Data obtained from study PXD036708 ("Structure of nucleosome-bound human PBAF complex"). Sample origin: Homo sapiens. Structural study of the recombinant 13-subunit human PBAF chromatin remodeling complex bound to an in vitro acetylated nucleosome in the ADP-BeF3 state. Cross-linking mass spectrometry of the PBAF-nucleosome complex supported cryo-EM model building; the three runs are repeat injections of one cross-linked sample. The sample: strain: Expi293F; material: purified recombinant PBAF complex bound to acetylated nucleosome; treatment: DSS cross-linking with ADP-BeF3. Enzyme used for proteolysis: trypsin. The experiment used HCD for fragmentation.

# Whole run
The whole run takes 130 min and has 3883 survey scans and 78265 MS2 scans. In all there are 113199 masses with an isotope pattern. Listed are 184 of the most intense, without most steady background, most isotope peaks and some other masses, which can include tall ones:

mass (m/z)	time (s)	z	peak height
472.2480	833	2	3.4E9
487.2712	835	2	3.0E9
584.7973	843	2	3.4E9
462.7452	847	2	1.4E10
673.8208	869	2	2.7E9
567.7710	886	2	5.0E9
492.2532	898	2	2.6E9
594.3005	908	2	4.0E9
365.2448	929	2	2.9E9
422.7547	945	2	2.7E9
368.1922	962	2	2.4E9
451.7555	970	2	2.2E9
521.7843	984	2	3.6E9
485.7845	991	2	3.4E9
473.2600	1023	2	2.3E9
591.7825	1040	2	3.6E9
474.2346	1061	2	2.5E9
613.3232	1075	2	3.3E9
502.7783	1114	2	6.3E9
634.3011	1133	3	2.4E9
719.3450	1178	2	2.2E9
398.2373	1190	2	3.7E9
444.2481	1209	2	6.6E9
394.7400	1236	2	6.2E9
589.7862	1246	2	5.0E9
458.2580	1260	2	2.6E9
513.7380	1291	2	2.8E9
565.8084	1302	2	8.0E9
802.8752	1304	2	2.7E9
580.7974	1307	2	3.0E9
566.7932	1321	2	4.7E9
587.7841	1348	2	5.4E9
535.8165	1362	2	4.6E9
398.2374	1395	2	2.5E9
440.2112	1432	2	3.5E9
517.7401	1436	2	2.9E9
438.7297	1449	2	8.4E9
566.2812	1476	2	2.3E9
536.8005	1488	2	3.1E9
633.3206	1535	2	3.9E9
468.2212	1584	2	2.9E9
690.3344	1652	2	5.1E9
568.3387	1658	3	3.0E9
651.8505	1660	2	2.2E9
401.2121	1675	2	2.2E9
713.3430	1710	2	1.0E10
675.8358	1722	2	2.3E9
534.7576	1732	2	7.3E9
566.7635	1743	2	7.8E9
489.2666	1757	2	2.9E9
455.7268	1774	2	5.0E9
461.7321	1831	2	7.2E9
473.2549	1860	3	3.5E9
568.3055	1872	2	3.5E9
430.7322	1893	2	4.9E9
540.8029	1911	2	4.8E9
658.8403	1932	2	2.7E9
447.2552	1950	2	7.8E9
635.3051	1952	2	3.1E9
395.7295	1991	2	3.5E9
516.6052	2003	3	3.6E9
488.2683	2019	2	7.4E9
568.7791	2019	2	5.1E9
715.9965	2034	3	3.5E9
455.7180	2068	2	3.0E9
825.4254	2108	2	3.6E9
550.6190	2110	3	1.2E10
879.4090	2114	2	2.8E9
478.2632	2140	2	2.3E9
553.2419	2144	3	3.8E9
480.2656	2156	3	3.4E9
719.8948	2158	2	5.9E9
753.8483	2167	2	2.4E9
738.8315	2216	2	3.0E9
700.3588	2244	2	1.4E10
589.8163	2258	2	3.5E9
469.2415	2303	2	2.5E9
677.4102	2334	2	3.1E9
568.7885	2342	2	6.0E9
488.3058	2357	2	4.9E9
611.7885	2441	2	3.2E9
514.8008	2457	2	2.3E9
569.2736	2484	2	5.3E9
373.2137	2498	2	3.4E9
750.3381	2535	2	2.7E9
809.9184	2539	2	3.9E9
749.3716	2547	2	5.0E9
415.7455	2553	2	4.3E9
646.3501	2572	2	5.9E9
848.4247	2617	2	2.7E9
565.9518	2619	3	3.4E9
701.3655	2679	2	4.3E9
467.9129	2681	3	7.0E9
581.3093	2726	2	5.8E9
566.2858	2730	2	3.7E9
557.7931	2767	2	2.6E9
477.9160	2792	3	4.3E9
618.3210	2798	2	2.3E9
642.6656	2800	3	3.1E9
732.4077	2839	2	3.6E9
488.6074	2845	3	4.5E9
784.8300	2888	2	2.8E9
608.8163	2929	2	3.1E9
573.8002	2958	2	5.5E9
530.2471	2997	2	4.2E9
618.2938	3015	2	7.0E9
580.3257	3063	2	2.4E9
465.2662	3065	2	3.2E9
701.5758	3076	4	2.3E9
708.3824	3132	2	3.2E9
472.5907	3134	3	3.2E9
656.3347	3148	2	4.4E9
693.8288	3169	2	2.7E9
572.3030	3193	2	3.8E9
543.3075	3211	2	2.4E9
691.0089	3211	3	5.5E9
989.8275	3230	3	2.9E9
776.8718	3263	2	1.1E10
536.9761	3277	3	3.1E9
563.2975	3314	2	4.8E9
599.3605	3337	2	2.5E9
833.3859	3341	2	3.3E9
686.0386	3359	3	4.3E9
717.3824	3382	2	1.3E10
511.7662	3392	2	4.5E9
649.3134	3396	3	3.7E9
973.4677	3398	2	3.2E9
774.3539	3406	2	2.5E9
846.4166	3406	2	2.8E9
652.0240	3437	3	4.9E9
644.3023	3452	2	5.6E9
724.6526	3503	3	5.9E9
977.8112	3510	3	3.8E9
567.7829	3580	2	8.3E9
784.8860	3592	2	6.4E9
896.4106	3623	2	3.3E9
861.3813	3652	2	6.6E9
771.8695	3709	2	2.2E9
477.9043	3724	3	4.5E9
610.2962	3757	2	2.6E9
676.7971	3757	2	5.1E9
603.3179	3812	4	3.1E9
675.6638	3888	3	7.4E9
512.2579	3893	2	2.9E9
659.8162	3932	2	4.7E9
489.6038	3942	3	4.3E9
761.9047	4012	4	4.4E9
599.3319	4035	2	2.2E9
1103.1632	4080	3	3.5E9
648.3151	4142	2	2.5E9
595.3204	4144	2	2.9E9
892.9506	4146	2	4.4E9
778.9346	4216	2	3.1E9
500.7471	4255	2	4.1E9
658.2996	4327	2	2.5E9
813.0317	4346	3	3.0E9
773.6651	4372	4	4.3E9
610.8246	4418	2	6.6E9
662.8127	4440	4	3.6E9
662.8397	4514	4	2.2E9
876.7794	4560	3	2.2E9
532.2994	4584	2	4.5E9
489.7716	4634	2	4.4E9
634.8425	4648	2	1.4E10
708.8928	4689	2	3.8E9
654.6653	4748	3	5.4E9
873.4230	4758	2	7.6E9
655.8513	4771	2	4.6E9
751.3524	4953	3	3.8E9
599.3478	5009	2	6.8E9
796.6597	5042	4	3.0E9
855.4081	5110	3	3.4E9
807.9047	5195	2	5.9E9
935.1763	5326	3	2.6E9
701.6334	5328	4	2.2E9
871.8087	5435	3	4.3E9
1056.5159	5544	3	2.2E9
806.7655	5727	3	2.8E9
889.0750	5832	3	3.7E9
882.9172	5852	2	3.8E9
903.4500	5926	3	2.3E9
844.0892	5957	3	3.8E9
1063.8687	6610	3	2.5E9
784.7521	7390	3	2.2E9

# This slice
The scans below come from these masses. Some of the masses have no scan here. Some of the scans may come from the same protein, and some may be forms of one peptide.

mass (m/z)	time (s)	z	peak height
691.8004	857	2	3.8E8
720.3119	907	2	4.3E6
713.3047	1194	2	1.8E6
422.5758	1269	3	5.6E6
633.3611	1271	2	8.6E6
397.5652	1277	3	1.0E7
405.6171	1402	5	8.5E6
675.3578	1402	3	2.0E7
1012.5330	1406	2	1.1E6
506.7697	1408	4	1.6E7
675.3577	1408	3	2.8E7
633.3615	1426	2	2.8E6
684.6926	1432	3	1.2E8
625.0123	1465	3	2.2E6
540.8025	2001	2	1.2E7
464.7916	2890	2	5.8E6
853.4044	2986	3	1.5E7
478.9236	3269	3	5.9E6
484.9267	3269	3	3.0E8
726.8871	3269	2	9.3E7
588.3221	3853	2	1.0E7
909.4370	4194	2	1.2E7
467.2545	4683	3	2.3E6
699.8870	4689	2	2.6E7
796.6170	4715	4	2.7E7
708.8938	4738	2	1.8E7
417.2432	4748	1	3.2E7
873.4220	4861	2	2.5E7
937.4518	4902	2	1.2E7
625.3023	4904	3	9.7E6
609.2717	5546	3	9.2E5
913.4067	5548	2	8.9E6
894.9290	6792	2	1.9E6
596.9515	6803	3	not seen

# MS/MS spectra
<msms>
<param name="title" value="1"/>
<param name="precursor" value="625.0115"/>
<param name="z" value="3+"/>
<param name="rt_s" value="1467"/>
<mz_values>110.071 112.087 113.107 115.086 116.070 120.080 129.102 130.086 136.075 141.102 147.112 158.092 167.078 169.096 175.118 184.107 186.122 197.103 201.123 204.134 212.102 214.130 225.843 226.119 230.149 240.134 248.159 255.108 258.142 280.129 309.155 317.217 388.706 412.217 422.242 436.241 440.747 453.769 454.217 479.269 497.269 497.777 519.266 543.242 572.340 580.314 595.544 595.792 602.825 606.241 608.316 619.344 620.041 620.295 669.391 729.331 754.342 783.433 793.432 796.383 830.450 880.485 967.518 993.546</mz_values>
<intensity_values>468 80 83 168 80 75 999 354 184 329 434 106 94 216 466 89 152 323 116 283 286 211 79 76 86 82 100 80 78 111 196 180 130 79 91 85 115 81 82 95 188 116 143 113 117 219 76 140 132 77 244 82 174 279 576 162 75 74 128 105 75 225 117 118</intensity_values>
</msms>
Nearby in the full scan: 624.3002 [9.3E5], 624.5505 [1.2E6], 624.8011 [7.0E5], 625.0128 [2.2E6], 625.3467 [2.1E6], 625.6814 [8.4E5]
Match: GRPPAEK[+57.0215]LSPNPPNLTK
Estimated confidence: strong
Source protein: SWI/SNF-related matrix-associated actin-dependent regulator of chromatin subfamily A member 4 (SMARCA4, P51532)
Interpreted peaks: imm R-NH3 = 112.087 | y2-NH3++ = 116.070 | y1-H2O+ = 129.102 | y1-NH3+ = 130.086 | y1+ = 147.112 | b2-NH3+ = 197.103 | b2+ = 214.130 | y2-H2O+ = 230.149 | y2+ = 248.159 | internal PNP = 309.155 | b7-NH3++ = 388.706 | internal LSPN = 412.217 | internal PPNL = 422.242 | y8++ = 440.747 | b5+ = 479.269 | y5+ = 572.340 | b11++ = 602.825 | b6+ = 608.316 | precursor-NH3+++ = 619.344 | y6+ = 669.391 | y7+ = 783.433 | b7+ = 793.432 | y15++ = 830.450 | y8+ = 880.485 | y9+ = 967.518 | b9+ = 993.546

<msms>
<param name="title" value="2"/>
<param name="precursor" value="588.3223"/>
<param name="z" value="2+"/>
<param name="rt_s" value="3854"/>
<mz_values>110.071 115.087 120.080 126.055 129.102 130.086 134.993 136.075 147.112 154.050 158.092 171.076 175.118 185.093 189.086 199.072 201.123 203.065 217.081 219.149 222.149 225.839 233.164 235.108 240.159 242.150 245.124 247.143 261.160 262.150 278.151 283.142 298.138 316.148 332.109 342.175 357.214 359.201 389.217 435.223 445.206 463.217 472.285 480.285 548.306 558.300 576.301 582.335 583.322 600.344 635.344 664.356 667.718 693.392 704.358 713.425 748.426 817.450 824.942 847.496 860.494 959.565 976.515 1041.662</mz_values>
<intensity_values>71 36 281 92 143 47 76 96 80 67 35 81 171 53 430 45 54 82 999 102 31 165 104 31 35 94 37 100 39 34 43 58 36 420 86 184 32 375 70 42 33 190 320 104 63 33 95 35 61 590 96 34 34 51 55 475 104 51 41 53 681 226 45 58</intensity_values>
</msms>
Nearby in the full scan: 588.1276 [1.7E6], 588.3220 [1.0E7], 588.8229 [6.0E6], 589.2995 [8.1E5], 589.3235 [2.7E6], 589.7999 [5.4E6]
Match: SEVFIQLPSR
Estimated confidence: very strong
Source protein: SWI/SNF-related matrix-associated actin-dependent regulator of chromatin subfamily A member 4 (SMARCA4, P51532) (or a close relative)
Interpreted peaks: imm F = 120.080 | y1-NH3+ = 158.092 | y1+ = 175.118 | internal PS = 185.093 | a2+ = 189.086 | b2-H2O+ = 199.072 | b2+ = 217.081 | internal VF-CO = 219.149 | internal FI-CO = 233.164 | internal IQ = 242.150 | y2-NH3+ = 245.124 | internal VF = 247.143 | internal FI = 261.160 | y2+ = 262.150 | b3-H2O+ = 298.138 | b3+ = 316.148 | y3-NH3+ = 342.175 | y6++ = 357.214 | y3+ = 359.201 | internal FIQ = 389.217 | a4+ = 435.223 | b4-H2O+ = 445.206 | b4+ = 463.217 | y4+ = 472.285 | y8++ = 480.285 | a5+ = 548.306 | b5+ = 576.301 | y5-H2O+ = 582.335 | y5-NH3+ = 583.322 | y5+ = 600.344 | b6+ = 704.358 | y6+ = 713.425 | b7+ = 817.450 | y7+ = 860.494 | y8+ = 959.565

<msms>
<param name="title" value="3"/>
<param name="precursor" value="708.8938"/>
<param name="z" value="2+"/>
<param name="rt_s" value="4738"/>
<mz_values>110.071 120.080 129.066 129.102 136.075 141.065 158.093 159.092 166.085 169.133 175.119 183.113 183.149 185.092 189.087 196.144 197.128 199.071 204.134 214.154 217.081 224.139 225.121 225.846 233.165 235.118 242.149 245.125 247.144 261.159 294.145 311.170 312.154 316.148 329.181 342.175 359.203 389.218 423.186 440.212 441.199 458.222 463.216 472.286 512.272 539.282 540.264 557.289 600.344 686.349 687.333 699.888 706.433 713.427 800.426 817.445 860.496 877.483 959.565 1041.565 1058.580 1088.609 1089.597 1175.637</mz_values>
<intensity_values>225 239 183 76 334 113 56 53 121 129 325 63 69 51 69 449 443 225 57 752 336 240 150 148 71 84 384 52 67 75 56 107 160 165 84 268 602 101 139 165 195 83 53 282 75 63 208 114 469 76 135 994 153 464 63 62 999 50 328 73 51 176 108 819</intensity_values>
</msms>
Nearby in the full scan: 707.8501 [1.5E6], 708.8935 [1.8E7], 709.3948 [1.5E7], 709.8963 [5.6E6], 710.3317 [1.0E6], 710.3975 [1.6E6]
Relative to scan 2, this peptide measures about 241.14 Da heavier. Shared peaks include scan 2's y1+, y3+, y4+, y5+, y6+, y7+ and y8+. Shifted by that mass: scan 2's b2+ to 458.222 (b4+ here), b3+ to 557.289 (b5+ here), b5+ to 817.445 (b7+ here), b7+ to 1058.580 (b9+ here).
Match: QLSEVFIQLPSR
Estimated confidence: very strong
Source protein: SWI/SNF-related matrix-associated actin-dependent regulator of chromatin subfamily A member 4 (SMARCA4, P51532) (or a close relative)
Interpreted peaks: imm F = 120.080 | y1-NH3+ = 158.093 | y1+ = 175.119 | internal PS = 185.092 | internal SE-CO = 189.087 | internal SE-H2O = 199.071 | a2+ = 214.154 | internal SE = 217.081 | b2-H2O+ = 224.139 | b2-NH3+ = 225.121 | internal FI-CO = 233.165 | b2+ = 242.149 | y2-NH3+ = 245.125 | internal VF = 247.144 | internal FI = 261.159 | b3-H2O+ = 311.170 | b3-NH3+ = 312.154 | internal SEV = 316.148 | b3+ = 329.181 | y3-NH3+ = 342.175 | y3+ = 359.203 | internal FIQ = 389.218 | b4-H2O+ = 440.212 | b4-NH3+ = 441.199 | b4+ = 458.222 | internal SEVF = 463.216 | y4+ = 472.286 | b5-H2O+ = 539.282 | b5-NH3+ = 540.264 | b5+ = 557.289 | y5+ = 600.344 | b6-H2O+ = 686.349 | b6-NH3+ = 687.333 | precursor-H2O++ = 699.888 | y6+ = 713.427 | b7+ = 817.445 | y7+ = 860.496 | y8+ = 959.565 | b9-NH3+ = 1041.565 | b9+ = 1058.580 | y9+ = 1088.609 | y10+ = 1175.637

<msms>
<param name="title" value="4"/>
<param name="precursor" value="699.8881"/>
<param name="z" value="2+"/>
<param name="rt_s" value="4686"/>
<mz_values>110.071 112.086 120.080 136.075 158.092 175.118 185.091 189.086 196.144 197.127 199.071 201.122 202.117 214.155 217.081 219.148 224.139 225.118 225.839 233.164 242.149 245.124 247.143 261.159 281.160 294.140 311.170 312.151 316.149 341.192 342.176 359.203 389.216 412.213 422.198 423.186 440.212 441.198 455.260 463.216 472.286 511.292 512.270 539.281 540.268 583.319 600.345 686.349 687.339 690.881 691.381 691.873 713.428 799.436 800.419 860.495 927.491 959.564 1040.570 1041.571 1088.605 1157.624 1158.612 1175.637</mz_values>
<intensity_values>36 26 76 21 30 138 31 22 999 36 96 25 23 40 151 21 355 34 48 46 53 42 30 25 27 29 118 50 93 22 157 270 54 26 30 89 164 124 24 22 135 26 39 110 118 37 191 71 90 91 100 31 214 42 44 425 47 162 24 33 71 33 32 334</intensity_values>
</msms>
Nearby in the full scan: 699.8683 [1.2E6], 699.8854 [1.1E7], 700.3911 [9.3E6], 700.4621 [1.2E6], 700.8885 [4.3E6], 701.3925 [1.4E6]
Match: QLS[-18.0106]EVFIQLPSR
Estimated confidence: very weak
Source protein: SWI/SNF-related matrix-associated actin-dependent regulator of chromatin subfamily A member 4 (SMARCA4, P51532) (or a close relative), if the peptide is right
Interpreted peaks: imm R-NH3 = 112.086 | imm F = 120.080 | y1-NH3+ = 158.092 | y1+ = 175.118 | internal PS = 185.091 | internal S[-18.0106]E = 199.071 | a2+ = 214.155 | internal VF-CO = 219.148 | b2-H2O+ = 224.139 | internal FI-CO = 233.164 | b2+ = 242.149 | y2-NH3+ = 245.124 | internal VF = 247.143 | internal FI = 261.159 | b3+ = 311.170 | y3-H2O+ = 341.192 | y3-NH3+ = 342.176 | y3+ = 359.203 | internal FIQ = 389.216 | b4-H2O+ = 422.198 | b4-NH3+ = 423.186 | b4+ = 440.212 | y4-NH3+ = 455.260 | y4+ = 472.286 | b5+ = 539.281 | y5-NH3+ = 583.319 | y5+ = 600.345 | b6+ = 686.349 | precursor-H2O++ = 690.881 | precursor-NH3++ = 691.381 | y6+ = 713.428 | b7+ = 799.436 | y7+ = 860.495 | b8+ = 927.491 | y8+ = 959.564 | b9+ = 1040.570 | y9+ = 1088.605 | y10+ = 1157.624

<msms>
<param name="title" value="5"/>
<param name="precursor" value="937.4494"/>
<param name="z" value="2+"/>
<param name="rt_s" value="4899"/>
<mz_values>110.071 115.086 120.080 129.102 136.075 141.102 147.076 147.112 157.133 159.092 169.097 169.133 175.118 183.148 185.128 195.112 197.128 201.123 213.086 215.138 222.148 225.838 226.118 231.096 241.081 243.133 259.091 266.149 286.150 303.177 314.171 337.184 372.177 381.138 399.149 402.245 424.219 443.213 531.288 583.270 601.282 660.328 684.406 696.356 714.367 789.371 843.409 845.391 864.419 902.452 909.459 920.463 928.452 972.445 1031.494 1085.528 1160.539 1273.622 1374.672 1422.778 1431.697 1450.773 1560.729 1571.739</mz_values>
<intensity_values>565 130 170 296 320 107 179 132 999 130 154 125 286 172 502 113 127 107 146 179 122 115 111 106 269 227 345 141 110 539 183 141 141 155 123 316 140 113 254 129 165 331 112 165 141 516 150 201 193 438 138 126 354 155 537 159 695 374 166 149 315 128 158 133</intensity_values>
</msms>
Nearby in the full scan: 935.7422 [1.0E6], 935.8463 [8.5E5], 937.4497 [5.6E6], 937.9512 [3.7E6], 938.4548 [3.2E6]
Match: AIEEGTLEEIEEEVRQ
Estimated confidence: very strong
Source protein: SWI/SNF-related matrix-associated actin-dependent regulator of chromatin subfamily A member 4 (SMARCA4, P51532)
Interpreted peaks: y1+ = 147.076 | a2+ = 157.133 | b2+ = 185.128 | internal TL-H2O = 197.128 | internal TL = 215.138 | internal EE-CO = 231.096 | internal EE-H2O = 241.081 | internal IE = 243.133 | internal EE = 259.091 | y2-NH3+ = 286.150 | y2+ = 303.177 | b3+ = 314.171 | internal IEE = 372.177 | y3+ = 402.245 | b4+ = 443.213 | y4+ = 531.288 | b6-H2O+ = 583.270 | b6+ = 601.282 | y5+ = 660.328 | b7-H2O+ = 696.356 | b7+ = 714.367 | y6+ = 789.371 | b8+ = 843.409 | y14++ = 845.391 | b15++ = 864.419 | y7+ = 902.452 | precursor-H2O++ = 928.452 | b9+ = 972.445 | y8+ = 1031.494 | b10+ = 1085.528 | y9+ = 1160.539 | y10+ = 1273.622 | y11+ = 1374.672 | y12+ = 1431.697 | y13+ = 1560.729 | b14+ = 1571.739

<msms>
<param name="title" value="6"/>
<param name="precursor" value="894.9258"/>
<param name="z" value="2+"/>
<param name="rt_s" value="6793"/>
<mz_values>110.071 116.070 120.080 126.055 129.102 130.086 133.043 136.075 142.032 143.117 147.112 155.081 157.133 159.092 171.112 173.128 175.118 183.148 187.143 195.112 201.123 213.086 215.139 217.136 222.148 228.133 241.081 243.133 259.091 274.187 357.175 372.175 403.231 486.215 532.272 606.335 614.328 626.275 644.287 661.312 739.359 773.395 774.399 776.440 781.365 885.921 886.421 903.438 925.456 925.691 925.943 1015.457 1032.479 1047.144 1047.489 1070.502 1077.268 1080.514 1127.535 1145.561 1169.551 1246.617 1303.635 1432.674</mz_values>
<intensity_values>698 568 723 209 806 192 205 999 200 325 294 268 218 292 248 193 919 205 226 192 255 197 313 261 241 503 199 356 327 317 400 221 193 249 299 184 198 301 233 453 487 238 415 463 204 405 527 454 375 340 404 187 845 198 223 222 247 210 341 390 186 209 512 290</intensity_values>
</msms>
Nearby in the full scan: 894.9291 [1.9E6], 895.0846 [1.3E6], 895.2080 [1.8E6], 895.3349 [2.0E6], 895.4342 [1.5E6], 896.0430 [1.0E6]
Match: [+43.0058]-AIEEGTLEEIEEEVR
Estimated confidence: moderate
Source protein: SWI/SNF-related matrix-associated actin-dependent regulator of chromatin subfamily A member 4 (SMARCA4, P51532), if the peptide is right
Interpreted peaks: y1+ = 175.118 | b2+ = 228.133 | y2+ = 274.187 | b3+ = 357.175 | internal IEE = 372.175 | y3+ = 403.231 | b4+ = 486.215 | y4+ = 532.272 | b6-H2O+ = 626.275 | b6+ = 644.287 | y5+ = 661.312 | b7-H2O+ = 739.359 | y6+ = 774.399 | y13++ = 781.365 | precursor-H2O++ = 885.921 | b8+ = 886.421 | y7+ = 903.438 | b9+ = 1015.457 | y8+ = 1032.479 | y9+ = 1145.561 | y10+ = 1246.617 | y11+ = 1303.635 | y12+ = 1432.674

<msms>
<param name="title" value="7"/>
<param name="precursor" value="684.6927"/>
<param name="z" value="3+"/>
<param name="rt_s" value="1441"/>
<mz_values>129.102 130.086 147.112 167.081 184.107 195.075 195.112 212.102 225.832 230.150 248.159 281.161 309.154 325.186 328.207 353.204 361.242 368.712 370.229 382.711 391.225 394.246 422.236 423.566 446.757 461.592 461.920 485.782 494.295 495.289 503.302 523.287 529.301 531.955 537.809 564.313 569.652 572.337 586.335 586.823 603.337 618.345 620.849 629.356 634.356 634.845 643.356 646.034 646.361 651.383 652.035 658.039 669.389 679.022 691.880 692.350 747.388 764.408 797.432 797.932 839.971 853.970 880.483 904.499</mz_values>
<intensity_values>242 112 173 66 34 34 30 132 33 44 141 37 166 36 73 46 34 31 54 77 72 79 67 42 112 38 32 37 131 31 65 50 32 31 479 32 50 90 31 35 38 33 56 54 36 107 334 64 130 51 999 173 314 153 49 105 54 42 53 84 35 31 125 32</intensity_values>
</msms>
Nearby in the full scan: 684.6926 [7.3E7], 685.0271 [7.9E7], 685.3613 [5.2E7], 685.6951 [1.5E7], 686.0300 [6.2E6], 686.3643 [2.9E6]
Compared with scan 1, this peptide measures about 179.04 Da heavier. Shared peaks include scan 1's y1+, y2+, y5+, y6+ and y8+. Moved by the same mass, divided by the ion's charge: that scan's b11++ to 692.350 (b12++ here).
Match: RGRPPAEKLS[+79.9663]PNPPNLTK
Estimated confidence: strong
Source protein: SWI/SNF-related matrix-associated actin-dependent regulator of chromatin subfamily A member 4 (SMARCA4, P51532)
Interpreted peaks: y1-H2O+ = 129.102 | y1-NH3+ = 130.086 | y1+ = 147.112 | internal PN-CO = 184.107 | internal PP = 195.112 | internal PN = 212.102 | y2-H2O+ = 230.150 | y2+ = 248.159 | internal PNP = 309.154 | internal PNL = 325.186 | b3-NH3+ = 353.204 | y3+ = 361.242 | b3+ = 370.229 | b7++ = 382.711 | internal PPNL = 422.236 | b8++ = 446.757 | b9-H2O++ = 494.295 | b9++ = 503.302 | internal PPAEK = 523.287 | b10-H3PO4++ = 537.809 | y5+ = 572.337 | b11-H3PO4++ = 586.335 | b6-NH3+ = 618.345 | b12-H3PO4++ = 643.356 | y6-H2O+ = 651.383 | precursor-H3PO4+++ = 652.035 | y6+ = 669.389 | precursor-NH3+++ = 679.022 | b13-H3PO4++ = 691.880 | b12++ = 692.350 | b7-NH3+ = 747.388 | b7+ = 764.408 | b15-H3PO4++ = 797.432 | b15-H3PO4++ M+1 = 797.932 | b16-H3PO4++ = 853.970 | y8+ = 880.483 | b17-H3PO4++ = 904.499

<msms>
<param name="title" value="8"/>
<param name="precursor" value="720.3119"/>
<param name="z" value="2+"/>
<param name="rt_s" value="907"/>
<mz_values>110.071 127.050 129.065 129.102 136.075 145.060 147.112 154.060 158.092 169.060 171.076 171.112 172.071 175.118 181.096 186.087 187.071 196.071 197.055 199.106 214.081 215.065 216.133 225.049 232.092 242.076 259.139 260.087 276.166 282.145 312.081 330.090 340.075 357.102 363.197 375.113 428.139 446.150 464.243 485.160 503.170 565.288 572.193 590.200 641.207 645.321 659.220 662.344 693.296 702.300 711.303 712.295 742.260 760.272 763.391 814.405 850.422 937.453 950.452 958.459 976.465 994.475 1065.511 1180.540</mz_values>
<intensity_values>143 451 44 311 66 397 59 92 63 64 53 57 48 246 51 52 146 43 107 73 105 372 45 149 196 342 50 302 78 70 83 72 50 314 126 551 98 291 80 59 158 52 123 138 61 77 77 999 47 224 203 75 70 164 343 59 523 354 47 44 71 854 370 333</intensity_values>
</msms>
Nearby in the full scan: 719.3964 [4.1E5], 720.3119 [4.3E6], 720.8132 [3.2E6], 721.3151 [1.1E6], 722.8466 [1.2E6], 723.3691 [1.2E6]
Match: [+57.0215]-DSDAGSSTPTTSTR
Estimated confidence: weak
Could also be: D[+57.0215]SDAGSSTPTTSTR (very weak)
Same sequence; the site is what is uncertain.
Source protein: SWI/SNF-related matrix-associated actin-dependent regulator of chromatin subfamily A member 4 (SMARCA4, P51532), if the peptide is right
Interpreted peaks under the best match: internal AG = 129.065 | a1+ = 145.060 | y1-NH3+ = 158.092 | internal TP-CO = 171.112 | y1+ = 175.118 | internal TP-H2O = 181.096 | internal DA = 187.071 | internal TP = 199.106 | a2+ = 232.092 | b2-H2O+ = 242.076 | y2-NH3+ = 259.139 | b2+ = 260.087 | y2+ = 276.166 | b3-H2O+ = 357.102 | y3+ = 363.197 | b3+ = 375.113 | b4-H2O+ = 428.139 | b4+ = 446.150 | y4+ = 464.243 | b5-H2O+ = 485.160 | b5+ = 503.170 | y5+ = 565.288 | b6-H2O+ = 572.193 | b6+ = 590.200 | y6-NH3+ = 645.321 | b7-H2O+ = 659.220 | y6+ = 662.344 | precursor-H2O++ = 711.303 | b8-H2O+ = 760.272 | y7+ = 763.391 | y8+ = 850.422 | y9+ = 937.453 | y10-H2O+ = 976.465 | y10+ = 994.475 | y11+ = 1065.511 | y12+ = 1180.540

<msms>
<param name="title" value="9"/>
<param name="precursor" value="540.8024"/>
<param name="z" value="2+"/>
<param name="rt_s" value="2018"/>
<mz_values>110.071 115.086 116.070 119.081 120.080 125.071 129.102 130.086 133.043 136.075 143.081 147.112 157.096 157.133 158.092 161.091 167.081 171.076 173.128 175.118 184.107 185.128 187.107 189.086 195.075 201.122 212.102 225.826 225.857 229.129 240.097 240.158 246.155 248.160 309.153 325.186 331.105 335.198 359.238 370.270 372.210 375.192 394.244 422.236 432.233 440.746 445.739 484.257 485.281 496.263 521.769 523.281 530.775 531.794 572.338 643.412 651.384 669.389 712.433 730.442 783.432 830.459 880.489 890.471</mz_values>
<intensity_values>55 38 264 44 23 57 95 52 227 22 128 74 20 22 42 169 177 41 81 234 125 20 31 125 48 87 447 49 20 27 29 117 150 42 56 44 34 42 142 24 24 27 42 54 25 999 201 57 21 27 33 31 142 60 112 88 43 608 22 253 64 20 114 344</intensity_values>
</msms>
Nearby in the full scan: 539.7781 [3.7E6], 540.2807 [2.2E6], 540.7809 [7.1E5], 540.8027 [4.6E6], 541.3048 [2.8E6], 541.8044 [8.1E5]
Against scan 1, this peptide measures about 792.42 Da lighter. Recurring here: that scan's y1+, y2+, y5+, y6+, y7+, y8+ and y8++. Shifted by that mass: that scan's b9+ to 201.122 (b2+ here).
Match: LSPNPPNLTK
Estimated confidence: very strong
Source protein: SWI/SNF-related matrix-associated actin-dependent regulator of chromatin subfamily A member 4 (SMARCA4, P51532)
Interpreted peaks: y1-H2O+ = 129.102 | y1-NH3+ = 130.086 | y1+ = 147.112 | a2+ = 173.128 | b2+ = 201.122 | y2+ = 248.160 | internal PNP = 309.153 | internal PNL = 325.186 | y6++ = 335.198 | internal PPNL = 422.236 | y8-NH3++ = 432.233 | y8++ = 440.746 | y9++ = 484.257 | internal PPNLT = 523.281 | precursor-H2O++ = 531.794 | y5+ = 572.338 | y6-H2O+ = 651.384 | y6+ = 669.389 | y7+ = 783.432 | y8+ = 880.489

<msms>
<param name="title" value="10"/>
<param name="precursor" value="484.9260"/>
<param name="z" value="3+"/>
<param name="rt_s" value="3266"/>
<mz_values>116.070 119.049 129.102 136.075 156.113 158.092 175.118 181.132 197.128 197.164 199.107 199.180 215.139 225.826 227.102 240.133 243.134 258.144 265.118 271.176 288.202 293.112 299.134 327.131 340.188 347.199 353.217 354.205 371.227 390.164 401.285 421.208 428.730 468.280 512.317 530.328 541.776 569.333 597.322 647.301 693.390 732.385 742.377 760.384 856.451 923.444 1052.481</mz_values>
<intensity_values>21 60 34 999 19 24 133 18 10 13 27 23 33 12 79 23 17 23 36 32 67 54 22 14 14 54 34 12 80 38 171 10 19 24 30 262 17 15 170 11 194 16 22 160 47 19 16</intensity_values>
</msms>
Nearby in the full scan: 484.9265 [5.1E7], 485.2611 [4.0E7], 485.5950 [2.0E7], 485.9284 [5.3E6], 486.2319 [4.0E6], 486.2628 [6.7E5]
Match: KELPEYYELIR
Estimated confidence: very strong
Source protein: SWI/SNF-related matrix-associated actin-dependent regulator of chromatin subfamily A member 4 (SMARCA4, P51532) (or a close relative)
Interpreted peaks: imm Y = 136.075 | y1-NH3+ = 158.092 | y1+ = 175.118 | internal PE-CO = 199.107 | internal EL-CO = 215.139 | internal PE = 227.102 | b2-H2O+ = 240.133 | internal EL = 243.134 | b2+ = 258.144 | internal EY-CO = 265.118 | y2-NH3+ = 271.176 | y2+ = 288.202 | internal EY = 293.112 | internal YY = 327.131 | internal ELP = 340.188 | y5++ = 347.199 | b3-H2O+ = 353.217 | b3+ = 371.227 | internal PEY = 390.164 | y3+ = 401.285 | y6++ = 428.730 | b4+ = 468.280 | y4-H2O+ = 512.317 | y4+ = 530.328 | y8++ = 541.776 | b5+ = 597.322 | y5+ = 693.390 | a6+ = 732.385 | b6-H2O+ = 742.377 | b6+ = 760.384 | y6+ = 856.451 | b7+ = 923.444 | b8+ = 1052.481

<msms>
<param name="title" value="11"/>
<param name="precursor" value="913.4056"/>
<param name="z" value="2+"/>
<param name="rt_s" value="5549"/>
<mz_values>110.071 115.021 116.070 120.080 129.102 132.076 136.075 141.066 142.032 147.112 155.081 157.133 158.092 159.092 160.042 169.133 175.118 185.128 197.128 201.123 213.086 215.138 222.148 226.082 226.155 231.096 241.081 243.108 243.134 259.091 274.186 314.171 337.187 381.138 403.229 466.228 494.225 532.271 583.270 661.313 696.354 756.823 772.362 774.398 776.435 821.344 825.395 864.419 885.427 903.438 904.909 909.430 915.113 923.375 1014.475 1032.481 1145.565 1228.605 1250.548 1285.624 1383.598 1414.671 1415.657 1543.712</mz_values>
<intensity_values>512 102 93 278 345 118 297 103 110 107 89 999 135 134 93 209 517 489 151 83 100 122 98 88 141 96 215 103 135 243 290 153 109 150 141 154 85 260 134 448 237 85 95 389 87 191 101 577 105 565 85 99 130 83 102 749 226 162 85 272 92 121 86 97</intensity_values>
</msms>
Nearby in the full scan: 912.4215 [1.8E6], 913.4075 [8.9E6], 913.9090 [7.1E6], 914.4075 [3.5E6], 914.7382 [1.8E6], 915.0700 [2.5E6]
Relative to scan 5, this peptide measures about 48.09 Da lighter. Shared peaks include scan 5's b2+ and b3+. Moved by the same mass, divided by the ion's charge: that scan's y12+ to 1383.598 (y11+ here), y14++ to 821.344 (y13++ here).
Match: AIEEGT[+79.9663]LEEIEEEVR
Estimated confidence: very strong
Source protein: SWI/SNF-related matrix-associated actin-dependent regulator of chromatin subfamily A member 4 (SMARCA4, P51532)
Interpreted peaks: a2+ = 157.133 | y1-NH3+ = 158.092 | y1+ = 175.118 | b2+ = 185.128 | internal IE-CO = 215.138 | internal EE-CO = 231.096 | internal EE-H2O = 241.081 | internal IE = 243.134 | internal EE = 259.091 | y2+ = 274.186 | b3+ = 314.171 | y3+ = 403.229 | y4+ = 532.271 | b6-H3PO4+ = 583.270 | y5+ = 661.313 | b7-H3PO4+ = 696.354 | y12++ = 756.823 | y13-H3PO4++ = 772.362 | y6+ = 774.398 | y13++ = 821.344 | b8-H3PO4+ = 825.395 | precursor-H3PO4++ = 864.419 | y7-H2O+ = 885.427 | y7+ = 903.438 | b8+ = 923.375 | y8-H2O+ = 1014.475 | y8+ = 1032.481 | y9+ = 1145.565 | y10-H3PO4+ = 1228.605 | y11-H3PO4+ = 1285.624 | y11+ = 1383.598 | y12-H3PO4+ = 1414.671 | y13-H3PO4+ = 1543.712

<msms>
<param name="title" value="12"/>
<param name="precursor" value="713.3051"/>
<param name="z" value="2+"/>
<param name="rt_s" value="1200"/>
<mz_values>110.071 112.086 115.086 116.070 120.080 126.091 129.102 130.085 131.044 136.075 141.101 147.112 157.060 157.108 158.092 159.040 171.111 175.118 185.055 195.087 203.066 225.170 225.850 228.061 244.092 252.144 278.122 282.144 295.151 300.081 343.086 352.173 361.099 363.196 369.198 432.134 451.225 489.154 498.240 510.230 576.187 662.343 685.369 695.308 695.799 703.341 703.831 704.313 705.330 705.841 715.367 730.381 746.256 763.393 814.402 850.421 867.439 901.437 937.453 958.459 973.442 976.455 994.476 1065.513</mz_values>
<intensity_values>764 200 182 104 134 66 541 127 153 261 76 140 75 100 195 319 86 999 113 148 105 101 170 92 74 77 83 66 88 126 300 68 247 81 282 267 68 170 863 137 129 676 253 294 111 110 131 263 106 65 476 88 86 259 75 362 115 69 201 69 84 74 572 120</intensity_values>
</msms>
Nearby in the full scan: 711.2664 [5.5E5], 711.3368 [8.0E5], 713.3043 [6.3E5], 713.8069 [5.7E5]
Match: [+43.0058]-DSDAGSSTPTTSTR
Estimated confidence: strong
Source protein: SWI/SNF-related matrix-associated actin-dependent regulator of chromatin subfamily A member 4 (SMARCA4, P51532)
Interpreted peaks: imm R-NH3 = 112.086 | a1+ = 131.044 | y1-H2O+ = 157.108 | y1-NH3+ = 158.092 | b1+ = 159.040 | y1+ = 175.118 | internal SD-H2O = 185.055 | internal SD = 203.066 | b2-H2O+ = 228.061 | internal DAG = 244.092 | b3-H2O+ = 343.086 | b3+ = 361.099 | y3+ = 363.196 | b4+ = 432.134 | b5+ = 489.154 | b6+ = 576.187 | y6+ = 662.343 | b8-H2O+ = 746.256 | y7+ = 763.393 | y8+ = 850.421 | y9+ = 937.453 | y10-H2O+ = 976.455 | y10+ = 994.476 | y11+ = 1065.513

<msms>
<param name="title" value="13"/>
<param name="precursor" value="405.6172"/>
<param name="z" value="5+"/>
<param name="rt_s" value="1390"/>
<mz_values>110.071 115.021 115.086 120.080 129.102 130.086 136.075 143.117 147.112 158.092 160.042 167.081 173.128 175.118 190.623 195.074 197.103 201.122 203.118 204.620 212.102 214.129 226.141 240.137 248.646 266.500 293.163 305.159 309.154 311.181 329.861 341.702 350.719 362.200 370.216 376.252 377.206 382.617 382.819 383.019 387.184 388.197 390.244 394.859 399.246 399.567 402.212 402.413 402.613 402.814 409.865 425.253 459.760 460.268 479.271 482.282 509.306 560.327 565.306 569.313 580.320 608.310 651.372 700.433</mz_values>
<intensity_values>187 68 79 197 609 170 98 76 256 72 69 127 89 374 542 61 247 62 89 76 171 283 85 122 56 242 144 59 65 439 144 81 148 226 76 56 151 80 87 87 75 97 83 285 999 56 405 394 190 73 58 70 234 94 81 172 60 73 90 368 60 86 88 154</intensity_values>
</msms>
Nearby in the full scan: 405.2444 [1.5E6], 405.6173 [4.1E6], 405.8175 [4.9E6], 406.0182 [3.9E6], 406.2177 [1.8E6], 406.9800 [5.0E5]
Compared with scan 1, the neutral mass is about 151.04 Da heavier. Shared peaks include scan 1's b2+, b5+, b6+ and y1+.
Match: GRPPAEKLS[+79.9663]PNPPNLTKK
Estimated confidence: strong
Source protein: SWI/SNF-related matrix-associated actin-dependent regulator of chromatin subfamily A member 4 (SMARCA4, P51532)
Interpreted peaks: y1-H2O+ = 129.102 | y1-NH3+ = 130.086 | y1+ = 147.112 | b2-NH3+ = 197.103 | b4++ = 204.620 | internal PN = 212.102 | b2+ = 214.129 | b5++ = 240.137 | y7+++ = 266.500 | internal PNP = 309.154 | b3+ = 311.181 | y6++ = 350.719 | y3+ = 376.252 | y7-H2O++ = 390.244 | y7++ = 399.246 | precursor-NH3^5 = 402.212 | precursor-NH3^5 M+1 = 402.413 | precursor-NH3^5 M+2 = 402.613 | precursor-NH3^5 M+3 = 402.814 | b11+++ = 409.865 | b8++ = 425.253 | b9-H3PO4++ = 459.760 | b5+ = 479.271 | b11-H3PO4++ = 565.306 | a6+ = 580.320 | b6+ = 608.310 | y6+ = 700.433

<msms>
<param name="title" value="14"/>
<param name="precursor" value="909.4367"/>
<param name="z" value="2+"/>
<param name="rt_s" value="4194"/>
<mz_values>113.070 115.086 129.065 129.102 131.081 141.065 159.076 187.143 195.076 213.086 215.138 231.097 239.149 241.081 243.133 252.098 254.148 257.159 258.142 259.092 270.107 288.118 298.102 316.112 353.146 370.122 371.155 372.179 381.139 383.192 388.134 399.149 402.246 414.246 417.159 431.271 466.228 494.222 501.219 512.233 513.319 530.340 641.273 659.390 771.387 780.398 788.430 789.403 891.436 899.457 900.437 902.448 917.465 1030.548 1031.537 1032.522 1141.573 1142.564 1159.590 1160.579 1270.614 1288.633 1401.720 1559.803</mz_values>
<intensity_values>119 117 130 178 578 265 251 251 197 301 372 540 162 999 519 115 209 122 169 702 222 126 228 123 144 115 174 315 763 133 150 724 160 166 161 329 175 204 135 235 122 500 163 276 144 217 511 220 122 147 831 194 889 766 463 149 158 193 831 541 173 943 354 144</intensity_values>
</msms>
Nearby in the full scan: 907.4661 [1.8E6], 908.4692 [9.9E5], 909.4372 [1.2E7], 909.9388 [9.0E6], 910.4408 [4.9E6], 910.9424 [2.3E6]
Match: EEGTLEEIEEEVRQK
Estimated confidence: very strong
Source protein: SWI/SNF-related matrix-associated actin-dependent regulator of chromatin subfamily A member 4 (SMARCA4, P51532)
Interpreted peaks: y1-H2O+ = 129.102 | internal GT-CO = 131.081 | internal GT-H2O = 141.065 | internal GT = 159.076 | internal TL-CO = 187.143 | internal TL = 215.138 | a2+ = 231.097 | b2-H2O+ = 241.081 | internal LE = 243.133 | y2-H2O+ = 257.159 | y2-NH3+ = 258.142 | b2+ = 259.092 | a3+ = 288.118 | b3-H2O+ = 298.102 | b3+ = 316.112 | internal EEE-H2O = 370.122 | internal EEE = 388.134 | b4-H2O+ = 399.149 | y3-NH3+ = 414.246 | b4+ = 417.159 | y3+ = 431.271 | internal EEIE = 501.219 | b5-H2O+ = 512.233 | y4+ = 530.340 | b6-H2O+ = 641.273 | y13++ = 780.398 | y6+ = 788.430 | y7-H2O+ = 899.457 | precursor-H2O++ = 900.437 | y7+ = 917.465 | y8+ = 1030.548 | y9-H2O+ = 1141.573 | y9-NH3+ = 1142.564 | y9+ = 1159.590 | y10-H2O+ = 1270.614 | y10+ = 1288.633 | y11+ = 1401.720

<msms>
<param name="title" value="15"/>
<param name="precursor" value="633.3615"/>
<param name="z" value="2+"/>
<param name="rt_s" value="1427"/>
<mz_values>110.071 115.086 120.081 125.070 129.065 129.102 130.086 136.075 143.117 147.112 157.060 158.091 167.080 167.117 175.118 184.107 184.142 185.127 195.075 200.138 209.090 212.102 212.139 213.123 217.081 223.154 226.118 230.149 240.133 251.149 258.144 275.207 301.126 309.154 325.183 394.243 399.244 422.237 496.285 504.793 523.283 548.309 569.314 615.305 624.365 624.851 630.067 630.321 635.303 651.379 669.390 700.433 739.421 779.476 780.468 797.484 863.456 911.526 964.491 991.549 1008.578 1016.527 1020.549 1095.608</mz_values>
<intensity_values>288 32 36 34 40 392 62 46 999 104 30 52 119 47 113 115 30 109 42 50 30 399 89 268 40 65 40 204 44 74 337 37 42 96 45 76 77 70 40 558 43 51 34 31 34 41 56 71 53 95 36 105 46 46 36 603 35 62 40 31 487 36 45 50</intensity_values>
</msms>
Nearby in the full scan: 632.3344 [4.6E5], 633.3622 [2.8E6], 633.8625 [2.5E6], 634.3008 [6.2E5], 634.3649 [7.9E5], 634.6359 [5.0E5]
Compared with scan 13, the neutral mass is about 758.34 Da lighter. Shared peaks include that scan's y1+, y6+ and y7++.
Match: [+57.0215]-LSPNPPNLTKK
Estimated confidence: strong
Source protein: SWI/SNF-related matrix-associated actin-dependent regulator of chromatin subfamily A member 4 (SMARCA4, P51532)
Interpreted peaks: y1-H2O+ = 129.102 | y1-NH3+ = 130.086 | a1+ = 143.117 | y1+ = 147.112 | internal PN-CO = 184.107 | internal PN = 212.102 | a2+ = 230.149 | b2-H2O+ = 240.133 | b2+ = 258.144 | y2+ = 275.207 | internal PNP = 309.154 | internal PNL = 325.183 | y7++ = 399.244 | internal PPNL = 422.237 | y9-NH3++ = 496.285 | y9++ = 504.793 | internal PPNLT = 523.283 | y10++ = 548.309 | precursor-NH3++ = 624.851 | internal PPNLTK = 651.379 | y6+ = 700.433 | y7-H2O+ = 779.476 | y7+ = 797.484 | y8+ = 911.526 | y9-NH3+ = 991.549 | y9+ = 1008.578 | y10+ = 1095.608

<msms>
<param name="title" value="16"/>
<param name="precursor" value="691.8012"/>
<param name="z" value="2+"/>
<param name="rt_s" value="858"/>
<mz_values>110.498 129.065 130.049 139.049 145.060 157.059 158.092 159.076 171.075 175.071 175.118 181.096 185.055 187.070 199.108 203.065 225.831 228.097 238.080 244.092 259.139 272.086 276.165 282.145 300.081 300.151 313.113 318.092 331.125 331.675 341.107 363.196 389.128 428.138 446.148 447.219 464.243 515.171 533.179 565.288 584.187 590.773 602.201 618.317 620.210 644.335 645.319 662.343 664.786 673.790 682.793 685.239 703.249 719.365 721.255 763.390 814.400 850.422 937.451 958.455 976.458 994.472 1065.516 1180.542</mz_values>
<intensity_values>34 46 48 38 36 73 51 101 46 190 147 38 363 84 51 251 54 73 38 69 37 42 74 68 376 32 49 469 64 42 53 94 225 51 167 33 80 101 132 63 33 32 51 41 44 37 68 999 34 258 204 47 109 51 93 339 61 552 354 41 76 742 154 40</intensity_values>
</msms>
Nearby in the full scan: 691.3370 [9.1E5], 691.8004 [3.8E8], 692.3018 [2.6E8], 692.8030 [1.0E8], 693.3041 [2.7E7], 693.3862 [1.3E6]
Relative to scan 12, this peptide measures about 43.01 Da lighter. The peaks in common include that scan's y1+, y3+, y6+, y7+, y8+, y9+, y10+ and y11+. Shifted by that mass: that scan's b3+ to 318.092, b4+ to 389.128, b5+ to 446.148, b6+ to 533.179.
Match: DSDAGSSTPTTSTR
Estimated confidence: very strong
Source protein: SWI/SNF-related matrix-associated actin-dependent regulator of chromatin subfamily A member 4 (SMARCA4, P51532)
Interpreted peaks: internal AG = 129.065 | internal GS = 145.060 | y1-NH3+ = 158.092 | internal DA-CO = 159.076 | a2+ = 175.071 | y1+ = 175.118 | internal TP-H2O = 181.096 | b2-H2O+ = 185.055 | internal DA = 187.070 | internal TP = 199.108 | b2+ = 203.065 | internal DAG = 244.092 | y2-NH3+ = 259.139 | y2+ = 276.165 | internal TPT-H2O = 282.145 | b3-H2O+ = 300.081 | internal TPT = 300.151 | b3+ = 318.092 | internal SDAG = 331.125 | y3+ = 363.196 | b4+ = 389.128 | b5-H2O+ = 428.138 | b5+ = 446.148 | y4-NH3+ = 447.219 | y4+ = 464.243 | b6-H2O+ = 515.171 | b6+ = 533.179 | y5+ = 565.288 | y12++ = 590.773 | b7-H2O+ = 602.201 | b7+ = 620.210 | y6-H2O+ = 644.335 | y6-NH3+ = 645.319 | y6+ = 662.343 | precursor-H2O++ = 682.793 | b8-H2O+ = 703.249 | b8+ = 721.255 | y7+ = 763.390 | y8+ = 850.422 | y9+ = 937.451 | y10-H2O+ = 976.458 | y10+ = 994.472 | y11+ = 1065.516 | y12+ = 1180.542

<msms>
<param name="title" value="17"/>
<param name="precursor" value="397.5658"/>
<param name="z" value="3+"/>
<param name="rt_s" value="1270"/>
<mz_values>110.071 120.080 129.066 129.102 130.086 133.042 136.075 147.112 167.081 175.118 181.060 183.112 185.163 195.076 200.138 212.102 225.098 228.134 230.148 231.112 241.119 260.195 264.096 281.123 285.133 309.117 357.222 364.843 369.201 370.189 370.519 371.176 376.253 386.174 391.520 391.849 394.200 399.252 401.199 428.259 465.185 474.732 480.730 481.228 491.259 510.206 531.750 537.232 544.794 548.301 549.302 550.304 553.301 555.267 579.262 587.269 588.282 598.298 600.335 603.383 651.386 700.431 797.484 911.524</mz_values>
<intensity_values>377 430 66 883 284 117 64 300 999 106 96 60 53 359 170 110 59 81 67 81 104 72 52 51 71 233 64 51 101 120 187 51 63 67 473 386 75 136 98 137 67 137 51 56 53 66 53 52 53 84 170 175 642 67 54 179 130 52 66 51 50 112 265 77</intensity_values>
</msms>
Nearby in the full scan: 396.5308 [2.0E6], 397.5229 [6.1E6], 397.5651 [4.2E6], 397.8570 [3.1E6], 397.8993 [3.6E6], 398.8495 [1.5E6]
Match: LS[-18.0106]PNPPNLTKK
Estimated confidence: very weak
Source protein: SWI/SNF-related matrix-associated actin-dependent regulator of chromatin subfamily A member 4 (SMARCA4, P51532), if the peptide is right
Interpreted peaks: y1-H2O+ = 129.102 | y1-NH3+ = 130.086 | y1+ = 147.112 | b2+ = 183.112 | y3+ = 376.253 | b5+ = 491.259 | y5+ = 603.383 | y6+ = 700.431 | y7+ = 797.484 | y8+ = 911.524

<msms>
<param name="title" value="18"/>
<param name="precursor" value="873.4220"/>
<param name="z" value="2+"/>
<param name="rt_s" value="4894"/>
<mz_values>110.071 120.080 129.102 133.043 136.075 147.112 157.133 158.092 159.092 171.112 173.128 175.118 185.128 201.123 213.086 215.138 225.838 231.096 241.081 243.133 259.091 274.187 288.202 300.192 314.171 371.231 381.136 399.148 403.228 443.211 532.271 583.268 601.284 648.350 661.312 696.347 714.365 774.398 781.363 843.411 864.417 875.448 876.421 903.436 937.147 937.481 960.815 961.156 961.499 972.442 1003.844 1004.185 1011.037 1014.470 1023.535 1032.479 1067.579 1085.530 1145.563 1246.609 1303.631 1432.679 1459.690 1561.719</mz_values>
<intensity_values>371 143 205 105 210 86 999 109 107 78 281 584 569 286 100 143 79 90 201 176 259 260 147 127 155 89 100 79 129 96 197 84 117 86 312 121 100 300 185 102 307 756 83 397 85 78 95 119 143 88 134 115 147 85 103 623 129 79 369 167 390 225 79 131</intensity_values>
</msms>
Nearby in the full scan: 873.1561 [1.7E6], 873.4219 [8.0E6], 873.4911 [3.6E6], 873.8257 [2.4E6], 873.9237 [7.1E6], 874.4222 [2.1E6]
Relative to scan 11, the neutral mass is about 79.97 Da lighter. Recurring here: that scan's y2+, y3+, y4+, y5+, y6+, y7+, y8+ and y9+. Moved by the same mass, divided by the ion's charge: scan 11's b8+ to 843.411, y11+ to 1303.631, y13++ to 781.363.
Match: AIEEGTLEEIEEEVR
Estimated confidence: very strong
Source protein: SWI/SNF-related matrix-associated actin-dependent regulator of chromatin subfamily A member 4 (SMARCA4, P51532)
Interpreted peaks: a2+ = 157.133 | y1-NH3+ = 158.092 | y1+ = 175.118 | b2+ = 185.128 | internal TL = 215.138 | internal EE-CO = 231.096 | internal EE-H2O = 241.081 | internal IE = 243.133 | internal EE = 259.091 | y2+ = 274.187 | b3+ = 314.171 | y3+ = 403.228 | b4+ = 443.211 | y4+ = 532.271 | b6-H2O+ = 583.268 | b6+ = 601.284 | y5+ = 661.312 | b7-H2O+ = 696.347 | b7+ = 714.365 | y6+ = 774.398 | y13++ = 781.363 | b8+ = 843.411 | precursor-H2O++ = 864.417 | y7+ = 903.436 | b9+ = 972.442 | y8-H2O+ = 1014.470 | y8+ = 1032.479 | b10+ = 1085.530 | y9+ = 1145.563 | y10+ = 1246.609 | y11+ = 1303.631 | y12+ = 1432.679 | y13+ = 1561.719

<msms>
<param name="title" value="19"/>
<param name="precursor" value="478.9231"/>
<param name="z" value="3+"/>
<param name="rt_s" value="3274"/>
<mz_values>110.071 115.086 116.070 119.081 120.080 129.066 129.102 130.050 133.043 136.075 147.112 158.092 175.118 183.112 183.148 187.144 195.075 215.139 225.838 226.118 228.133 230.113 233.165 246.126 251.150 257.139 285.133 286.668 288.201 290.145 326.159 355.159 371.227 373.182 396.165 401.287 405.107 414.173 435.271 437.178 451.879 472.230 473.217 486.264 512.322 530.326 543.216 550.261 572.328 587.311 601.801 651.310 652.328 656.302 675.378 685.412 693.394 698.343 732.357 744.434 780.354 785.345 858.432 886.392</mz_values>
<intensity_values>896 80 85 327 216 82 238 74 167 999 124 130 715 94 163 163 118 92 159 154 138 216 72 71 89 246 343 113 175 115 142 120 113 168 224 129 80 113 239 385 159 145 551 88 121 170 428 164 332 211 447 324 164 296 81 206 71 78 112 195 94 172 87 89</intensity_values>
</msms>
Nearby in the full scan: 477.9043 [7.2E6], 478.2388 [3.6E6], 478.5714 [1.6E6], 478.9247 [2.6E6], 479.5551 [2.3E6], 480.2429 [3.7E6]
Match: unidentified

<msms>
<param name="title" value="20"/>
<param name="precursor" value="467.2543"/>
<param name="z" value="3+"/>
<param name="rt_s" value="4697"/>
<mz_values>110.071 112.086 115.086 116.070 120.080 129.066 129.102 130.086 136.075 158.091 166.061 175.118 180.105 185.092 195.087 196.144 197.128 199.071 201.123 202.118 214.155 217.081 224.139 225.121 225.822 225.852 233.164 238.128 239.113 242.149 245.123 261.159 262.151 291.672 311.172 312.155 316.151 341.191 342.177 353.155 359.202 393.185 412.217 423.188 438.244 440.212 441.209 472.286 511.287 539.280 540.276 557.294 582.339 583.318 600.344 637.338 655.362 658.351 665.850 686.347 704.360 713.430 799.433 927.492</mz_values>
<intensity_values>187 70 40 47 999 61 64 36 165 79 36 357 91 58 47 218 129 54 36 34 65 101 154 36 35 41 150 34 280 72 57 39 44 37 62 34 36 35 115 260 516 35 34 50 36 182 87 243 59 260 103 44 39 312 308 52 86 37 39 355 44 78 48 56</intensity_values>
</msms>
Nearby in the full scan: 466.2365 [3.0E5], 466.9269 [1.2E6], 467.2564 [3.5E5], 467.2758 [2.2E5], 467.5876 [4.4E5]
Against scan 3, the neutral mass is about 17.03 Da lighter. The peaks in common include scan 3's y1+, y3+, y4+, y5+ and y6+. Moved by the same mass: that scan's b2+ to 225.121, b3+ to 312.155.
Match: [-17.0265]-QLSEVFIQLPSR
Estimated confidence: very strong
Source protein: SWI/SNF-related matrix-associated actin-dependent regulator of chromatin subfamily A member 4 (SMARCA4, P51532) (or a close relative)
Interpreted peaks: imm R-NH3 = 112.086 | imm F = 120.080 | y1-NH3+ = 158.091 | y1+ = 175.118 | y3++ = 180.105 | internal PS = 185.092 | a2+ = 197.128 | internal SE-H2O = 199.071 | internal LS = 201.123 | internal IQ-CO = 214.155 | internal SE = 217.081 | b2+ = 225.121 | internal FI-CO = 233.164 | internal IQ = 242.149 | y2-NH3+ = 245.123 | internal FI = 261.159 | y2+ = 262.151 | y5-H2O++ = 291.672 | b3+ = 312.155 | internal SEV = 316.151 | y3-H2O+ = 341.191 | y3-NH3+ = 342.177 | y3+ = 359.202 | b4-H2O+ = 423.188 | y4+ = 472.286 | y5-H2O+ = 582.339 | y5-NH3+ = 583.318 | y5+ = 600.344 | y6+ = 713.430

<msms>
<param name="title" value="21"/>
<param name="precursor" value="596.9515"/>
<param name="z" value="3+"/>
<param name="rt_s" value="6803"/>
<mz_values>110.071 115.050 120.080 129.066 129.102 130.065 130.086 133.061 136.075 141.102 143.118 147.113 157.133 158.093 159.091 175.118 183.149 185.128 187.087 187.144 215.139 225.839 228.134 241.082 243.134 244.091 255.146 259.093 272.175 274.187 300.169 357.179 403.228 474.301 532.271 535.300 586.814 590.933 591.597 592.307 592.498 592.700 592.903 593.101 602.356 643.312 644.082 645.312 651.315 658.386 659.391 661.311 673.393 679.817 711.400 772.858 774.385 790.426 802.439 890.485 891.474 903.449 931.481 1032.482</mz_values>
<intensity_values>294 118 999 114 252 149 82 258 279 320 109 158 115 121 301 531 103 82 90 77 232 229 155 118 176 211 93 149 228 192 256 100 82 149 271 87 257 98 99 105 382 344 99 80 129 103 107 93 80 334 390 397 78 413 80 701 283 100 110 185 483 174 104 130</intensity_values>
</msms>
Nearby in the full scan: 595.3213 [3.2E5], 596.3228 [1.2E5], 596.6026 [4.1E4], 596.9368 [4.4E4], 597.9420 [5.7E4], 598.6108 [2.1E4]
Relative to scan 18, the neutral mass is about 43.00 Da heavier. The peaks in common include that scan's y1+, y2+, y3+, y4+, y5+ and y8+. Moved by the same mass: that scan's b2+ to 228.134, b3+ to 357.179.
Match: [+43.0058]-AIEEGTLEEIEEEVR
Estimated confidence: strong
Source protein: SWI/SNF-related matrix-associated actin-dependent regulator of chromatin subfamily A member 4 (SMARCA4, P51532)
Interpreted peaks: b1+ = 115.050 | y1-NH3+ = 158.093 | y1+ = 175.118 | b2+ = 228.134 | y2+ = 274.187 | b3+ = 357.179 | y3+ = 403.228 | y4+ = 532.271 | y5+ = 661.311 | y8+ = 1032.482

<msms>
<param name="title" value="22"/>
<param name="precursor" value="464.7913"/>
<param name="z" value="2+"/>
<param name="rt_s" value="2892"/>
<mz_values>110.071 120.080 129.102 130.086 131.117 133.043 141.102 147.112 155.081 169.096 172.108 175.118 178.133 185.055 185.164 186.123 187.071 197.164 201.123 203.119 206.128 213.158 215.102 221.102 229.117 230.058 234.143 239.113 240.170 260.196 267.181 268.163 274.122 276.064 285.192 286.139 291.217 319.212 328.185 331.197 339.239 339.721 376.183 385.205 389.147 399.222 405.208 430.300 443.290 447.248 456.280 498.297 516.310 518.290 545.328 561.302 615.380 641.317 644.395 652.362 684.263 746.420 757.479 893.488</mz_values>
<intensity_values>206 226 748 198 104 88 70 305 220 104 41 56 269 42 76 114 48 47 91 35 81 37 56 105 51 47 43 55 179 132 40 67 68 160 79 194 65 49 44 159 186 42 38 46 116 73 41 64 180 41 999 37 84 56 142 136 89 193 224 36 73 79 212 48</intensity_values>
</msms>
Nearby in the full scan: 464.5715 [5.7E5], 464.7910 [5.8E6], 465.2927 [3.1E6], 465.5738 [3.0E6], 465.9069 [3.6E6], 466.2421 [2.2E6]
Match: [+43.0058]-KIVDAVIK
Estimated confidence: strong
Source protein: SWI/SNF-related matrix-associated actin-dependent regulator of chromatin subfamily A member 4 (SMARCA4, P51532)
Interpreted peaks: y1-H2O+ = 129.102 | y1-NH3+ = 130.086 | y1+ = 147.112 | b1+ = 172.108 | y2+ = 260.196 | b2-H2O+ = 267.181 | b2-NH3+ = 268.163 | b2+ = 285.192 | internal VDA = 286.139 | internal IVD = 328.185 | internal VDAV = 385.205 | internal IVDA = 399.222 | y4+ = 430.300 | precursor-NH3++ = 456.280 | y5+ = 545.328 | y6+ = 644.395 | b6-NH3+ = 652.362 | y7+ = 757.479

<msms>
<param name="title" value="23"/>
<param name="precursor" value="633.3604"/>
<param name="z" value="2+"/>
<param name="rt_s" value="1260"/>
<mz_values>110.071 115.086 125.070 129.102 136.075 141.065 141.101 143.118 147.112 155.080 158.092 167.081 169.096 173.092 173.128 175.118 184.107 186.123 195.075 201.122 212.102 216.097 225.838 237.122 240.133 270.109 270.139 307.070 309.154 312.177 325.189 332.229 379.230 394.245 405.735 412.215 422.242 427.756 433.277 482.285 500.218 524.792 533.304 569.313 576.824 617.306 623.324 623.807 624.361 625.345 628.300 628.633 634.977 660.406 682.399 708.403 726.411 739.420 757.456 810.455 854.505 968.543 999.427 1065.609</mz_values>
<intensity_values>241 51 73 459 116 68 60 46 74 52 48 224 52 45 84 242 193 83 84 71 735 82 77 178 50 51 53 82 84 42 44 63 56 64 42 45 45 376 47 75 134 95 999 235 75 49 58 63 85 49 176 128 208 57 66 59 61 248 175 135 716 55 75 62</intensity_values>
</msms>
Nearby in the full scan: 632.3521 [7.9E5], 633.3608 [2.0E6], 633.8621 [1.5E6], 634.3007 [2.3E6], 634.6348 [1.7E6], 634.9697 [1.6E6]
Relative to scan 9, the neutral mass is about 185.12 Da heavier. Shared peaks include that scan's b2+ and y1+. Shifted by that mass, divided by the ion's charge: scan 9's y2+ to 433.277 (y3+ here), y5+ to 757.456 (y6+ here), y6+ to 854.505 (y7+ here), y6++ to 427.756 (y7++ here), y7+ to 968.543 (y8+ here).
Match: LSPNPPNLTK[+57.0215]K
Estimated confidence: strong
Source protein: SWI/SNF-related matrix-associated actin-dependent regulator of chromatin subfamily A member 4 (SMARCA4, P51532)
Interpreted peaks: y1-H2O+ = 129.102 | y1+ = 147.112 | a2+ = 173.128 | b2+ = 201.122 | internal PNP = 309.154 | y2+ = 332.229 | y6++ = 379.230 | b4+ = 412.215 | y7++ = 427.756 | y3+ = 433.277 | y9-NH3++ = 524.792 | y9++ = 533.304 | y10++ = 576.824 | precursor-H2O++ = 624.361 | y5+ = 660.406 | internal PPNLTK[+57.0215] = 708.403 | y6+ = 757.456 | y7+ = 854.505 | y8+ = 968.543 | y9+ = 1065.609

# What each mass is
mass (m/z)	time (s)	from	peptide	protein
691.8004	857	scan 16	DSDAGSSTPTTSTR	SMARCA4
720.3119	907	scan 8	[+57.0215]-DSDAGSSTPTTSTR (uncertain)	SMARCA4, if the peptide is right
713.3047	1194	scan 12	[+43.0058]-DSDAGSSTPTTSTR	SMARCA4
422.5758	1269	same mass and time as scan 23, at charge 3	LSPNPPNLTK[+57.0215]K	SMARCA4
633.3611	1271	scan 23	LSPNPPNLTK[+57.0215]K	SMARCA4
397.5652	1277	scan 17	LS[-18.0106]PNPPNLTKK (only a guess)	SMARCA4, if the peptide is right
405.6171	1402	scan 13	GRPPAEKLS[+79.9663]PNPPNLTKK	SMARCA4
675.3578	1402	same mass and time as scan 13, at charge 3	GRPPAEKLS[+79.9663]PNPPNLTKK	SMARCA4
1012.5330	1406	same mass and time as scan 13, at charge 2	GRPPAEKLS[+79.9663]PNPPNLTKK	SMARCA4
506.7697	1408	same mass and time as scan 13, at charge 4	GRPPAEKLS[+79.9663]PNPPNLTKK	SMARCA4
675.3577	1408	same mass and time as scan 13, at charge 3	GRPPAEKLS[+79.9663]PNPPNLTKK	SMARCA4
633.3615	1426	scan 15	[+57.0215]-LSPNPPNLTKK	SMARCA4
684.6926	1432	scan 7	RGRPPAEKLS[+79.9663]PNPPNLTK	SMARCA4
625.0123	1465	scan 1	GRPPAEK[+57.0215]LSPNPPNLTK	SMARCA4
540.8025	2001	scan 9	LSPNPPNLTK	SMARCA4
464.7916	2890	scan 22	[+43.0058]-KIVDAVIK	SMARCA4
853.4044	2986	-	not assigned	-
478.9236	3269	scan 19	not assigned	-
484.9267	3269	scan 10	KELPEYYELIR	SMARCA4 (or a close relative)
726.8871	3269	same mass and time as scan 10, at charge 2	KELPEYYELIR	SMARCA4 (or a close relative)
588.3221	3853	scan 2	SEVFIQLPSR	SMARCA4 (or a close relative)
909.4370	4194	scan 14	EEGTLEEIEEEVRQK	SMARCA4
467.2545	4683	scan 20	[-17.0265]-QLSEVFIQLPSR	SMARCA4 (or a close relative)
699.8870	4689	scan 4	QLS[-18.0106]EVFIQLPSR (only a guess)	SMARCA4 (or a close relative), if the peptide is right
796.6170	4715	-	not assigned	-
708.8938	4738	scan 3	QLSEVFIQLPSR	SMARCA4 (or a close relative)
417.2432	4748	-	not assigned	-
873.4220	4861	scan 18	AIEEGTLEEIEEEVR	SMARCA4
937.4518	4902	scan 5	AIEEGTLEEIEEEVRQ	SMARCA4
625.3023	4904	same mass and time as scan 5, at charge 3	AIEEGTLEEIEEEVRQ	SMARCA4
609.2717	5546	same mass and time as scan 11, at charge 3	AIEEGT[+79.9663]LEEIEEEVR	SMARCA4
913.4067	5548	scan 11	AIEEGT[+79.9663]LEEIEEEVR	SMARCA4
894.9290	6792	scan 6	[+43.0058]-AIEEGTLEEIEEEVR (uncertain)	SMARCA4, if the peptide is right
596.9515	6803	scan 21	[+43.0058]-AIEEGTLEEIEEEVR	SMARCA4

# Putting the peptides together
- Scans 1, 2, 3, 5, 7, 9, 10, 11, 12, 13, 14, 15, 16, 18, 20, 21, 22 and 23: 13 peptides of SWI/SNF-related matrix-associated actin-dependent regulator of chromatin subfamily A member 4 (SMARCA4, P51532). These scans cover residues 1391-1407, 1416-1429, 1443-1461, 1464-1471 and 1480-1502 of its 1647 residues. 3 of the peptides could also come from a close relative. Scans 4, 6, 8 and 17 may belong here too.